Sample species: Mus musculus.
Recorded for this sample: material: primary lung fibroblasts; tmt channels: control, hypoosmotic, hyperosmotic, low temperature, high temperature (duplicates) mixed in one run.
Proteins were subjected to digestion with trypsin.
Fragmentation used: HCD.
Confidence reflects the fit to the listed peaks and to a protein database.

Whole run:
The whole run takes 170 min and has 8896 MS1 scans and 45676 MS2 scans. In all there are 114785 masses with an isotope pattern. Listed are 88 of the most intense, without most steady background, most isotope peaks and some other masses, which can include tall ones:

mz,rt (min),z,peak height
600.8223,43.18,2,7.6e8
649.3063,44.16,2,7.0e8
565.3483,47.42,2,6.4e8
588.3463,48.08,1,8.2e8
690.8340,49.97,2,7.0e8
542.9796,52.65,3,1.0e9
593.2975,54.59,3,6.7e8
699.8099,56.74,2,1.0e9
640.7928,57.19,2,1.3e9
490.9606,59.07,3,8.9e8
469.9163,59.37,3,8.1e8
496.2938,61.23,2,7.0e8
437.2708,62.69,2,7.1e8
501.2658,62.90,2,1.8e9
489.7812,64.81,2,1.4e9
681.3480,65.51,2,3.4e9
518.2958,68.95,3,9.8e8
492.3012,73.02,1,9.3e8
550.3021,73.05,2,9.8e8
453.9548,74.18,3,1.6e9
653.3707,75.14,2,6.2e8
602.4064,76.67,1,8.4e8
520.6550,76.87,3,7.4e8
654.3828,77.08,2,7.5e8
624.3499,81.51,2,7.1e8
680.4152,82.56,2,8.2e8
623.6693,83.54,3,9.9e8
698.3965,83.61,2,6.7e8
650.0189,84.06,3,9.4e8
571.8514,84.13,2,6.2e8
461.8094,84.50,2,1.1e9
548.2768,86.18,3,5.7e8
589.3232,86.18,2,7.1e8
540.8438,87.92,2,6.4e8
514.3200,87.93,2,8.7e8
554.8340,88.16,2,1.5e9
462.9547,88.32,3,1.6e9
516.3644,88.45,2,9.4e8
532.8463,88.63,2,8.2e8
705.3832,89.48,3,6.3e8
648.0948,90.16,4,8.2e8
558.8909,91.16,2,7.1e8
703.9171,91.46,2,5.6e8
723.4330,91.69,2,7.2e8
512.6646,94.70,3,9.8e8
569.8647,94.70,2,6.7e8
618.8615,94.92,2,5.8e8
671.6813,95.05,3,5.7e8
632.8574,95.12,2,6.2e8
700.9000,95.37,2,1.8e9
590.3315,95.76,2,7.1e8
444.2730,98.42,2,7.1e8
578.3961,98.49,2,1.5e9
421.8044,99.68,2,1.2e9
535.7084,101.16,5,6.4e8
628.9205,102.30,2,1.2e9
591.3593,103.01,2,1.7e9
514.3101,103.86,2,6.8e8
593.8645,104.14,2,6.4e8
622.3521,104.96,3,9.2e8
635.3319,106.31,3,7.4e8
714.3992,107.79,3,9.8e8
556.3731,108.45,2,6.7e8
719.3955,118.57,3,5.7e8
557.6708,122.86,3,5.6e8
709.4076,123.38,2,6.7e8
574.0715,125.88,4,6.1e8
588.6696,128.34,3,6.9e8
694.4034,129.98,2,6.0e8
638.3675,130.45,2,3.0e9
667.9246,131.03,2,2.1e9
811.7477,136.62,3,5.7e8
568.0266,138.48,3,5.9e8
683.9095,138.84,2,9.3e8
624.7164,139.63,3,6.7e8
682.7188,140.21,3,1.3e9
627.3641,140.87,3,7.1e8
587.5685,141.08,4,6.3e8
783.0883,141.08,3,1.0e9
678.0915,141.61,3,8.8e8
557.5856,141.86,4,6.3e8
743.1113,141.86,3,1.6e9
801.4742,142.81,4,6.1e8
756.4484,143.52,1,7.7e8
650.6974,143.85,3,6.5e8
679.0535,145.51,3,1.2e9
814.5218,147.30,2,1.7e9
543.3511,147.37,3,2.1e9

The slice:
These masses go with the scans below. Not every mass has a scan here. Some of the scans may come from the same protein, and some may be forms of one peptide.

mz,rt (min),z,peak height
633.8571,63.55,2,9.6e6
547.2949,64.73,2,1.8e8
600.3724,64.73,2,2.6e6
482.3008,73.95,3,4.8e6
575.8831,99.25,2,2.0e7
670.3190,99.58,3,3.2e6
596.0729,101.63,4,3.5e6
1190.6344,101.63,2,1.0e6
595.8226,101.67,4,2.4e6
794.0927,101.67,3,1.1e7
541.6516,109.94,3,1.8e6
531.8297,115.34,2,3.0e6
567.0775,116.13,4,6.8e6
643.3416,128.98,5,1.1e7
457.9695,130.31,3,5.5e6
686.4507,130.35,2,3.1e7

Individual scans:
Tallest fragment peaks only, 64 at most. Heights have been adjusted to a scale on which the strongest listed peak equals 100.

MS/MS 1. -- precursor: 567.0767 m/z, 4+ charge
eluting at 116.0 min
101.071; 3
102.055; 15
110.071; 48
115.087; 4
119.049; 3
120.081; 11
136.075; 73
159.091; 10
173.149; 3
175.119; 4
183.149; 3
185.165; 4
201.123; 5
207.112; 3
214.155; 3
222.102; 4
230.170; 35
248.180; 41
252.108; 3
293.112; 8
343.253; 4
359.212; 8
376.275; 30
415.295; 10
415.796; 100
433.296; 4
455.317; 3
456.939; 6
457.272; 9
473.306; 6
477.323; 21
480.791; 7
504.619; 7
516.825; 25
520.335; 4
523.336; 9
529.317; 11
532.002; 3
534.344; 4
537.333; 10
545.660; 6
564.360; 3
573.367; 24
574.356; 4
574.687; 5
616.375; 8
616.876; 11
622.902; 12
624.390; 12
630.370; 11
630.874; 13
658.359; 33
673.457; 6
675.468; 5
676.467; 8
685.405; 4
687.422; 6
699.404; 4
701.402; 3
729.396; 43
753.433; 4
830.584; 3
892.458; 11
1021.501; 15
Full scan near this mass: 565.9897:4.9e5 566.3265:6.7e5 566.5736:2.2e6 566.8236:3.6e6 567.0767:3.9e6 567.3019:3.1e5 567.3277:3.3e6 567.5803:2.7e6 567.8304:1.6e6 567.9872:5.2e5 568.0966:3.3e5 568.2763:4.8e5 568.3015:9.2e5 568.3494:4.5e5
Suggested sequence: [+229.1629]-EVAEAYEVLSDPK[+229.1629]K[+229.1629] [99%]
Protein: DnaJ homolog subfamily B member 4 (Dnajb4, Q9D832)
Assignments: {"376.275": "y1", "830.584": "y3", "415.796": "y3(2+)", "473.306": "y4(2+)", "516.825": "y5(2+)", "573.367": "y6(2+)", "622.902": "y7(2+)", "687.422": "y8(2+)", "359.212": "b1", "529.317": "b3", "658.359": "b4", "729.396": "b5", "892.458": "b6", "1021.501": "b7", "564.360": "y6-H2O(2+)", "701.402": "a5", "201.123": "internal-LS", "293.112": "internal-YE", "455.317": "internal-PK[+229.1629]", "102.055": "imm E", "136.075": "imm Y", "230.170": "whole tag"}

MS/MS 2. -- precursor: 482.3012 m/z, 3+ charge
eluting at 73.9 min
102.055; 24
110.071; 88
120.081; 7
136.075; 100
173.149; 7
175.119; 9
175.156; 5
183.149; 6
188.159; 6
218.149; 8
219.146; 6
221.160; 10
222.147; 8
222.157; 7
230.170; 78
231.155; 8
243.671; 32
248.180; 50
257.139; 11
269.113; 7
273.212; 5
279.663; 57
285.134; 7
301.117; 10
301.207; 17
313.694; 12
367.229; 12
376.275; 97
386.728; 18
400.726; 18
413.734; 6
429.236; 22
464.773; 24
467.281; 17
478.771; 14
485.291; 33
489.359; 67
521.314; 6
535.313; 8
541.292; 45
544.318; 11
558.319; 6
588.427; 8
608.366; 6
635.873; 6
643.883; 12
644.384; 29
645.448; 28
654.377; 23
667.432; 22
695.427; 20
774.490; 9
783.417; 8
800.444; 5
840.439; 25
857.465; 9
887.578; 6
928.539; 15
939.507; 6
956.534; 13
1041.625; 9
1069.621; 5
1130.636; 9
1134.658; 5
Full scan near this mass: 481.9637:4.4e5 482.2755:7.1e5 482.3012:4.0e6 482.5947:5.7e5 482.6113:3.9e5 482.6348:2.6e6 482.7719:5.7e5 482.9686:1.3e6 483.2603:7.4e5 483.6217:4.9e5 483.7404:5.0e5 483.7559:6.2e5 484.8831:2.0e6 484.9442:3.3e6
Suggested sequence: [+229.1629]-GRDIEGVIK[+229.1629] [99%]
Protein: Uridine-cytidine kinase-like 1 (Uckl1, Q91YL3)
Assignments: {"376.275": "y1", "489.359": "y2", "588.427": "y3", "645.448": "y4", "774.490": "y5", "887.578": "y6", "222.147": "b2(2+)", "558.319": "b3", "279.663": "b3(2+)", "800.444": "b5", "400.726": "b5(2+)", "857.465": "b6", "429.236": "b6(2+)", "956.534": "b7", "478.771": "b7(2+)", "1069.621": "b8", "535.313": "b8(2+)", "541.292": "b3-NH3", "654.377": "b4-NH3", "783.417": "b5-NH3", "840.439": "b6-NH3", "939.507": "b7-NH3", "928.539": "a7", "1041.625": "a8", "102.055": "imm E", "230.170": "whole tag"}

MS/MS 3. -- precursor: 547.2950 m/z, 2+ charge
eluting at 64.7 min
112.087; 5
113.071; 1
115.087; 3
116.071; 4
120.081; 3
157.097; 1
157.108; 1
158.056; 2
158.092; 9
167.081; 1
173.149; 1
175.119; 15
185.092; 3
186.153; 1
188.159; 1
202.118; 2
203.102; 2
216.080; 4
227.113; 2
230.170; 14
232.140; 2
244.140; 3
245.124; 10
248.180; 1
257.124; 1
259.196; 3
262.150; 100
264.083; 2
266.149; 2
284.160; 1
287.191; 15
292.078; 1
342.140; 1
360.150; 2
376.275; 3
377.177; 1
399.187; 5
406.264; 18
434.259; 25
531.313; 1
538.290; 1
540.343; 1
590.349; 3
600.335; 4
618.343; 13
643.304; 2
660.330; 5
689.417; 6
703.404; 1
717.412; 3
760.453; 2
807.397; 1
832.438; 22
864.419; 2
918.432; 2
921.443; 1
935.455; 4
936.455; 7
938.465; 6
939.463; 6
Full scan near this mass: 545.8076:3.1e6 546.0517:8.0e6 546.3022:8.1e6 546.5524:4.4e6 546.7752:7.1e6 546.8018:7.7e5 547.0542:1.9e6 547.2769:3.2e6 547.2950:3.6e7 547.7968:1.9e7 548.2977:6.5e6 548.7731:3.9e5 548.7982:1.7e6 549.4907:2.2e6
Suggested sequence: [+229.1629]-GFPSVDSR [99%]
Protein: Heterogeneous nuclear ribonucleoprotein L (Hnrnpl, G5E924)
Assignments: {"175.119": "y1", "262.150": "y2", "377.177": "y3", "660.330": "y6", "807.397": "y7", "287.191": "b1", "434.259": "b2", "531.313": "b3", "618.343": "b4", "717.412": "b5", "832.438": "b6", "157.108": "y1-H2O", "158.092": "y1-NH3", "244.140": "y2-H2O", "245.124": "y2-NH3", "360.150": "y3-NH3", "643.304": "y6-NH3", "600.335": "b4-H2O", "259.196": "a1", "406.264": "a2", "590.349": "a4", "689.417": "a5", "538.290": "p-H2O(2+)", "157.097": "internal-PS-CO", "167.081": "internal-PS-H2O", "185.092": "internal-PS", "266.149": "internal-PSV-H2O", "284.160": "internal-PSV", "399.187": "internal-PSVD", "112.087": "imm R-NH3", "120.081": "imm F", "230.170": "whole tag"}

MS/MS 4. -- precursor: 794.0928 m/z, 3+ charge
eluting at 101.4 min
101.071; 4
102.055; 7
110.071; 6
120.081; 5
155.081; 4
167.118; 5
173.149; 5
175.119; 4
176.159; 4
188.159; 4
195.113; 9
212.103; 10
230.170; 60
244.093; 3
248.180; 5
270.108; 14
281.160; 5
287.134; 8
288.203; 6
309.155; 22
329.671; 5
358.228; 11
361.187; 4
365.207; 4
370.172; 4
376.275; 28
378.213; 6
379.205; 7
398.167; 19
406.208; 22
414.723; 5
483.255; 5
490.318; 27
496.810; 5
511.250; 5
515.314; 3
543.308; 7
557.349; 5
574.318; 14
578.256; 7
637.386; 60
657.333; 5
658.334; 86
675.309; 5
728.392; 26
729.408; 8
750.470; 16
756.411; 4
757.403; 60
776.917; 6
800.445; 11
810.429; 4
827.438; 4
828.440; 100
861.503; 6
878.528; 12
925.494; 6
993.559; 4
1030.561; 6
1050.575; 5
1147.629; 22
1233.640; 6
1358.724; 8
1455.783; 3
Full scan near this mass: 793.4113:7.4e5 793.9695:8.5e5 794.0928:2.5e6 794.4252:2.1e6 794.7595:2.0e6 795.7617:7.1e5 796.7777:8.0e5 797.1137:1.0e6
Suggested sequence: [+229.1629]-QGQDVAPPPNPGDQIFNK[+229.1629] [99%]
Protein: Microtubule-associated protein RP/EB family member 3 (Mapre3, Q6PER3)
Assignments: {"376.275": "y1", "490.318": "y2", "637.386": "y3", "750.470": "y4", "878.528": "y5", "993.559": "y6", "1050.575": "y7", "1147.629": "y8", "574.318": "y8(2+)", "1358.724": "y10", "1455.783": "y11", "728.392": "y11(2+)", "776.917": "y12(2+)", "358.228": "b1", "543.308": "b3", "658.334": "b4", "757.403": "b5", "828.440": "b6", "925.494": "b7", "1233.640": "b10", "861.503": "y5-NH3", "810.429": "b6-H2O", "515.314": "a3", "729.408": "a5", "800.445": "a6", "155.081": "internal-PG", "167.118": "internal-PP-CO", "195.113": "internal-PP", "212.103": "internal-PN", "244.093": "internal-QD", "270.108": "internal-PGD", "309.155": "internal-PPN", "398.167": "internal-PGDQ", "406.208": "internal-PPPN", "511.250": "internal-PGDQI", "578.256": "internal-PPNPGD", "101.071": "imm Q", "120.081": "imm F", "230.170": "whole tag"}

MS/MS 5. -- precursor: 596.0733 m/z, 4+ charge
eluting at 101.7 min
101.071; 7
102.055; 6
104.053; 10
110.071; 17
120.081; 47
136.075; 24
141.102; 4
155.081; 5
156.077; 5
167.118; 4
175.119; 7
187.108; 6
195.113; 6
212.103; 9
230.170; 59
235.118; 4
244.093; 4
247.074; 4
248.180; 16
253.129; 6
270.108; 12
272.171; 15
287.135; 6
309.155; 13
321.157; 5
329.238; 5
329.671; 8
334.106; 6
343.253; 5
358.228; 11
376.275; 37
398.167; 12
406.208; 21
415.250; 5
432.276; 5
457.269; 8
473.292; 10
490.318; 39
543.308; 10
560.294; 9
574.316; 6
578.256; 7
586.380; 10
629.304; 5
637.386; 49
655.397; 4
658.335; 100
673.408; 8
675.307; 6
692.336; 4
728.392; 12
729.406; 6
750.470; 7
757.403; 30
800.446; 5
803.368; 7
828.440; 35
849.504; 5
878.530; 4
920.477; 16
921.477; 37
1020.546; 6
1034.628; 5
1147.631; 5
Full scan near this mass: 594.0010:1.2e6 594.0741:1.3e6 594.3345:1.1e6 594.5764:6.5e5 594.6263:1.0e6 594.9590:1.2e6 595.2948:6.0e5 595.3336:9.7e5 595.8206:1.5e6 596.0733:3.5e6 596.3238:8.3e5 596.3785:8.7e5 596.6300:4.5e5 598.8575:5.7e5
Suggested sequence: [+229.1629]-QGQDVAPPPNPGDQIFNK[+229.1629] as its M+1 isotope [99%]
Protein: Microtubule-associated protein RP/EB family member 3 (Mapre3, Q6PER3)
Assignments: {"376.275": "y1", "490.318": "y2", "637.386": "y3", "750.470": "y4", "878.530": "y5", "1147.631": "y8", "574.316": "y8(2+)", "728.392": "y11(2+)", "358.228": "b1", "415.250": "b2", "543.308": "b3", "658.335": "b4", "757.403": "b5", "828.440": "b6", "473.292": "y2-NH3", "729.406": "a5", "800.446": "a6", "155.081": "internal-PG", "167.118": "internal-PP-CO", "195.113": "internal-PP", "212.103": "internal-PN", "244.093": "internal-QD", "270.108": "internal-PGD", "309.155": "internal-PPN", "398.167": "internal-PGDQ", "406.208": "internal-PPPN", "578.256": "internal-PPNPGD", "101.071": "imm Q", "120.081": "imm F", "230.170": "whole tag"}

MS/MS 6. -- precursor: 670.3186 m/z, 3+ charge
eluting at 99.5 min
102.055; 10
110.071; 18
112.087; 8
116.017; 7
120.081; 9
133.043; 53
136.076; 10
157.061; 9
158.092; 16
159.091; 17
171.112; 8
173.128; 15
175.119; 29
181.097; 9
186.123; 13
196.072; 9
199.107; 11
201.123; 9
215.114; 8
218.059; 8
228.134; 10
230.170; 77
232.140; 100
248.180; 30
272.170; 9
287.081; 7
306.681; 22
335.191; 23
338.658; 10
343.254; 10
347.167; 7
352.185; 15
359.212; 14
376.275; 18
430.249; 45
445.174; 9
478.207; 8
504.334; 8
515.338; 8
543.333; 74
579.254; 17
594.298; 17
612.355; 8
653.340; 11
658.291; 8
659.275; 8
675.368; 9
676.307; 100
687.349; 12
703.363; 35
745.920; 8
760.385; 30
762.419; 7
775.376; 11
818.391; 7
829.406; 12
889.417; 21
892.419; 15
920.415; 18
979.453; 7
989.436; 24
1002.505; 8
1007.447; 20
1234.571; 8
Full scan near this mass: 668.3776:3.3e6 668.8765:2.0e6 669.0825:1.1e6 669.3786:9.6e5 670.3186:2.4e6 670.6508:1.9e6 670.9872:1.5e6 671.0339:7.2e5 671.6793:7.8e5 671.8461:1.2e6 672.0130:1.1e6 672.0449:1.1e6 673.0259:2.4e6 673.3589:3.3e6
Suggested sequence: [+229.1629]-EALC[+57.0215]GC[+57.0215]SLNVPTMDGR [99%]
Protein: DnaJ homolog subfamily B member 4 (Dnajb4, Q9D832)
Assignments: {"175.119": "y1", "232.140": "y2", "347.167": "y3", "478.207": "y4", "579.254": "y5", "676.307": "y6", "338.658": "y6(2+)", "775.376": "y7", "889.417": "y8", "1002.505": "y9", "359.212": "b1", "430.249": "b2", "543.333": "b3", "703.363": "b4", "760.385": "b5", "920.415": "b6", "1007.447": "b7", "1234.571": "b9", "158.092": "y1-NH3", "215.114": "y2-NH3", "658.291": "y6-H2O", "659.275": "y6-NH3", "989.436": "b7-H2O", "515.338": "a3", "675.368": "a4", "892.419": "a6", "979.453": "a7", "171.112": "internal-PT-CO", "173.128": "internal-SL-CO", "181.097": "internal-PT-H2O", "199.107": "internal-PT", "201.123": "internal-SL", "218.059": "internal-C[+57.0215]G", "228.134": "internal-LN", "445.174": "internal-PTMD", "102.055": "imm E", "112.087": "imm R-NH3", "133.043": "imm C(cam)", "230.170": "whole tag"}

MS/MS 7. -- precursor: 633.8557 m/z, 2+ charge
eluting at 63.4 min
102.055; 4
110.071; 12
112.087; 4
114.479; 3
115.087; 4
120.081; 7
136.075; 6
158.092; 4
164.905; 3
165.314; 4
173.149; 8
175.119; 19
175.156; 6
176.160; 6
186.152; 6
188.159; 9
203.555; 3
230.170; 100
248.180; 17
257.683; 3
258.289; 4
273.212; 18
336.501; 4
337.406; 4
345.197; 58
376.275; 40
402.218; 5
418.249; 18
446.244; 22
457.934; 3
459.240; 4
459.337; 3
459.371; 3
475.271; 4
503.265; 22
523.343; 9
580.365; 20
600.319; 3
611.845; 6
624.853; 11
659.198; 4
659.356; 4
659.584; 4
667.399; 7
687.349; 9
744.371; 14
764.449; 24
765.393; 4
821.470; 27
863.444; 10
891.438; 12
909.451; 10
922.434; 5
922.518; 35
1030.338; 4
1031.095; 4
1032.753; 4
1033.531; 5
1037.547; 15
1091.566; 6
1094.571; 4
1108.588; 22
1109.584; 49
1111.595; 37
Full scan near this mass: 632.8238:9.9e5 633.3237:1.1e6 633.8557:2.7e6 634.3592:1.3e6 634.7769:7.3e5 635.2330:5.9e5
Suggested sequence: [+229.1629]-DTGPSGFK[+229.1629] [99%]
Protein: Solute carrier family 12 member 7 (Slc12a7, Q9WVL3)
Assignments: {"376.275": "y1", "523.343": "y2", "580.365": "y3", "667.399": "y4", "764.449": "y5", "821.470": "y6", "922.518": "y7", "345.197": "b1", "446.244": "b2", "503.265": "b3", "600.319": "b4", "687.349": "b5", "744.371": "b6", "891.438": "b7", "418.249": "a2", "475.271": "a3", "659.356": "a5", "863.444": "a7", "624.853": "p-H2O(2+)", "120.081": "imm F", "230.170": "whole tag"}

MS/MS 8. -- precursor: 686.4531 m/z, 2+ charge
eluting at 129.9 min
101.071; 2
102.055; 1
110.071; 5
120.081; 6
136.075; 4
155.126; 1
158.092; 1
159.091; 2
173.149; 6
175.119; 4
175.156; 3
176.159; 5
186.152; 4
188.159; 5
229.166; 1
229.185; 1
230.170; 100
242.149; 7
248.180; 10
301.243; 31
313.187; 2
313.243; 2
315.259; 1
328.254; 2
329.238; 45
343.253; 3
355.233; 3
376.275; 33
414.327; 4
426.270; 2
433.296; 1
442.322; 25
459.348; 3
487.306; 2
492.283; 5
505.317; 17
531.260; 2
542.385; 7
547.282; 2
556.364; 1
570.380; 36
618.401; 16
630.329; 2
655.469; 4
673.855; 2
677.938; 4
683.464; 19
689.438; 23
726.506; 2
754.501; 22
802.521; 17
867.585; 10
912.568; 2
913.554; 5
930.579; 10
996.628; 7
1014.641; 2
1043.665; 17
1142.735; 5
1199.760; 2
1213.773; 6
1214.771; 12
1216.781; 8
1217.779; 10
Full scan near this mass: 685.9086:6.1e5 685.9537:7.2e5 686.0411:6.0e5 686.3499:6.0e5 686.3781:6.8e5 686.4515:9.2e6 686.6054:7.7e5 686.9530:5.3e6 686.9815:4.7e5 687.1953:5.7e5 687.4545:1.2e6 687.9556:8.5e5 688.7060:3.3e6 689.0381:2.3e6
Suggested sequence: [+229.1629]-VLQLALEK[+229.1629] [99%]
Protein: Antiviral innate immune response receptor RIG-I (Rigi, Q6Q899)
Assignments: {"376.275": "y1", "505.317": "y2", "618.401": "y3", "689.438": "y4", "802.521": "y5", "930.579": "y6", "1043.665": "y7", "329.238": "b1", "442.322": "b2", "570.380": "b3", "683.464": "b4", "754.501": "b5", "867.585": "b6", "996.628": "b7", "487.306": "y2-H2O", "912.568": "y6-H2O", "913.554": "y6-NH3", "301.243": "a1", "414.327": "a2", "542.385": "a3", "655.469": "a4", "726.506": "a5", "677.938": "p-NH3(2+)", "242.149": "internal-LQ", "313.187": "internal-QLA", "355.233": "internal-LQL", "426.270": "internal-LQLA", "101.071": "imm Q", "102.055": "imm E", "230.170": "whole tag"}

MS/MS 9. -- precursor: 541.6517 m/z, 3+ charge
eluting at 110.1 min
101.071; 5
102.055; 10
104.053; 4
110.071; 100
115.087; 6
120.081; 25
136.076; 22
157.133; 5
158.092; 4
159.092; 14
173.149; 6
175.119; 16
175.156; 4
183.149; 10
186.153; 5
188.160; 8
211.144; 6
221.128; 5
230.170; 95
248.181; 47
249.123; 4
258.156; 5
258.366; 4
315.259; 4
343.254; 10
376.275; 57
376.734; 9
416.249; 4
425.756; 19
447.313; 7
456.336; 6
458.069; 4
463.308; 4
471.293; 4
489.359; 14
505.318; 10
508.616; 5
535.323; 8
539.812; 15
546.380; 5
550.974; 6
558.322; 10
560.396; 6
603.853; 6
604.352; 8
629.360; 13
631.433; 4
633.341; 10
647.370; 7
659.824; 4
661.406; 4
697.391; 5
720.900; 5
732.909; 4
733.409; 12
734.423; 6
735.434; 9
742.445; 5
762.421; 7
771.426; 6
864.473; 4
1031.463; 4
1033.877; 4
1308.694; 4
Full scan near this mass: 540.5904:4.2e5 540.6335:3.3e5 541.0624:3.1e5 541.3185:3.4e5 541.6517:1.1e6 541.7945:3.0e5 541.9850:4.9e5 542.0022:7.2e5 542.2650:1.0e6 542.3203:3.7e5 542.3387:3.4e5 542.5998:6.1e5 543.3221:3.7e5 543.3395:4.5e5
Suggested sequence: [+229.1629]-WAAALEGYRK[+229.1629] [99%]
Protein: GA-binding protein alpha chain (Gabpa, Q00422)
Assignments: {"376.275": "y1", "376.734": "y4(2+)", "604.352": "y9(2+)", "416.249": "b1", "558.322": "b3", "629.360": "b4", "742.445": "b5", "735.434": "y4-NH3", "864.473": "y5-NH3", "102.055": "imm E", "136.076": "imm Y", "159.092": "imm W", "230.170": "whole tag"}

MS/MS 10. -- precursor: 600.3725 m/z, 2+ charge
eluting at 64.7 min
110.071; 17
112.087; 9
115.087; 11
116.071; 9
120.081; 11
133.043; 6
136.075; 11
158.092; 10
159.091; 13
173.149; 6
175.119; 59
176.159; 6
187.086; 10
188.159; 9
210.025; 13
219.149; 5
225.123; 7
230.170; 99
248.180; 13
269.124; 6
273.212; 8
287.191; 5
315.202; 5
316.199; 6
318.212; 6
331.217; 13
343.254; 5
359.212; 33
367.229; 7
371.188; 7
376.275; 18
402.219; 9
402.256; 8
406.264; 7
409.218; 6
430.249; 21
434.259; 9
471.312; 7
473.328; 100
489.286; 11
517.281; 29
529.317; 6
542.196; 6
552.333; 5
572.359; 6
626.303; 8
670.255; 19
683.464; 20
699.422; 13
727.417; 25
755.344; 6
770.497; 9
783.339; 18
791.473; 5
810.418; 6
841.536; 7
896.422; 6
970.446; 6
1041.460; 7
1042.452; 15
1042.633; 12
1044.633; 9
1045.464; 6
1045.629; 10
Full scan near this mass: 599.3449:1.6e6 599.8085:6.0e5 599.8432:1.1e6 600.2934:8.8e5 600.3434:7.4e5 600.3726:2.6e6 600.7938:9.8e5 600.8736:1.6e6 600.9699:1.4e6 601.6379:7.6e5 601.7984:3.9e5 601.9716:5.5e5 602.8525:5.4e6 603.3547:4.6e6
Suggested sequence: [+229.1629]-EASPLPK[+229.1629] [98%]
Protein: Zinc finger protein 532 (Znf532, Q6NXK2)
Assignments: {"376.275": "y1", "473.328": "y2", "683.464": "y4", "770.497": "y5", "841.536": "y6", "359.212": "b1", "430.249": "b2", "517.281": "b3", "727.417": "b5", "331.217": "a1", "402.256": "a2", "489.286": "a3", "699.422": "a5", "230.170": "whole tag"}

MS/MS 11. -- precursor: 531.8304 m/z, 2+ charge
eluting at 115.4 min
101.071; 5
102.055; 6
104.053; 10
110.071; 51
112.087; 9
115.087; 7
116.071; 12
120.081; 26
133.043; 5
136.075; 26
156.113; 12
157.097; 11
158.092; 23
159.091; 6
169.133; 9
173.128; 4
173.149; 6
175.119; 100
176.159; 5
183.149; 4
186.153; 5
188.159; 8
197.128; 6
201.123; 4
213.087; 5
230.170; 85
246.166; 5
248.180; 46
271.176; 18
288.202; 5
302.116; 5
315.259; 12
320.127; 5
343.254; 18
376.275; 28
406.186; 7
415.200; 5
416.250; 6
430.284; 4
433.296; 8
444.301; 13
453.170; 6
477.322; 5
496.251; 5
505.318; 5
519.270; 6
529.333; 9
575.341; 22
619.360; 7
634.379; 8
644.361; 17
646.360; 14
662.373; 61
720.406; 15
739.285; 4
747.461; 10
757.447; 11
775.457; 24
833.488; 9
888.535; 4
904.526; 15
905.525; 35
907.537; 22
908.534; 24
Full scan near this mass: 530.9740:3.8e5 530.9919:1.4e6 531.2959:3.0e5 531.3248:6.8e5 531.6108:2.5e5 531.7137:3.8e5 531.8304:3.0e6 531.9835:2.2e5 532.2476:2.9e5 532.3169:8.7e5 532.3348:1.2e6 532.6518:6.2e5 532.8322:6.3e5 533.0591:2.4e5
Suggested sequence: [+229.1629]-LTMSILR [99%]
Protein: E3 ubiquitin-protein ligase RNF123 (Rnf123, Q5XPI3)
Assignments: {"175.119": "y1", "288.202": "y2", "619.360": "y5", "720.406": "y6", "343.254": "b1", "444.301": "b2", "575.341": "b3", "662.373": "b4", "775.457": "b5", "888.535": "b6", "158.092": "y1-NH3", "271.176": "y2-NH3", "644.361": "b4-H2O", "757.447": "b5-H2O", "315.259": "a1", "634.379": "a4", "747.461": "a5", "302.116": "internal-TMS-H2O", "320.127": "internal-TMS", "104.053": "imm M", "112.087": "imm R-NH3", "230.170": "whole tag"}

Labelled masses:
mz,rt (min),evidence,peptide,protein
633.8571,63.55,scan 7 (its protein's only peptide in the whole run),[+229.1629]-DTGPSGFK[+229.1629],Slc12a7 (rests on one peptide)
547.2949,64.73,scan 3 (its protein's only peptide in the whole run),[+229.1629]-GFPSVDSR,Hnrnpl (rests on one peptide)
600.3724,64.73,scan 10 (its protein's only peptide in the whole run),[+229.1629]-EASPLPK[+229.1629],Znf532 (rests on one peptide)
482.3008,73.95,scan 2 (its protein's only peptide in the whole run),[+229.1629]-GRDIEGVIK[+229.1629],Uckl1 (rests on one peptide)
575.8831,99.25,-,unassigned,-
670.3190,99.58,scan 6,[+229.1629]-EALC[+57.0215]GC[+57.0215]SLNVPTMDGR,Dnajb4
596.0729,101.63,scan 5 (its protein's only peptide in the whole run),[+229.1629]-QGQDVAPPPNPGDQIFNK[+229.1629] as its M+1 isotope,Mapre3 (rests on one peptide)
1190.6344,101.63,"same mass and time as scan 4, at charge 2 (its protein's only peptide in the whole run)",[+229.1629]-QGQDVAPPPNPGDQIFNK[+229.1629],Mapre3 (rests on one peptide)
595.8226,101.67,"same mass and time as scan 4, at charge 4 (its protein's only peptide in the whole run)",[+229.1629]-QGQDVAPPPNPGDQIFNK[+229.1629],Mapre3 (rests on one peptide)
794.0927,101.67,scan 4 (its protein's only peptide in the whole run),[+229.1629]-QGQDVAPPPNPGDQIFNK[+229.1629],Mapre3 (rests on one peptide)
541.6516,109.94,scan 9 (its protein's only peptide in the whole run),[+229.1629]-WAAALEGYRK[+229.1629],Gabpa (rests on one peptide)
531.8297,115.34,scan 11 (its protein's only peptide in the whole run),[+229.1629]-LTMSILR,Rnf123 (rests on one peptide)
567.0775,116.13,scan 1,[+229.1629]-EVAEAYEVLSDPK[+229.1629]K[+229.1629],Dnajb4
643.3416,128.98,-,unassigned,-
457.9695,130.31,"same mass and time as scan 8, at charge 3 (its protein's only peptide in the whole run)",[+229.1629]-VLQLALEK[+229.1629],Rigi (rests on one peptide)
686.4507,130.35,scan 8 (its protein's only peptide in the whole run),[+229.1629]-VLQLALEK[+229.1629],Rigi (rests on one peptide)

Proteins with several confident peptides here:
- Scans 1 and 6: 2 peptides of DnaJ homolog subfamily B member 4 (Dnajb4, Q9D832). These scans cover residues 47-60 and 260-275 of its 337 residues.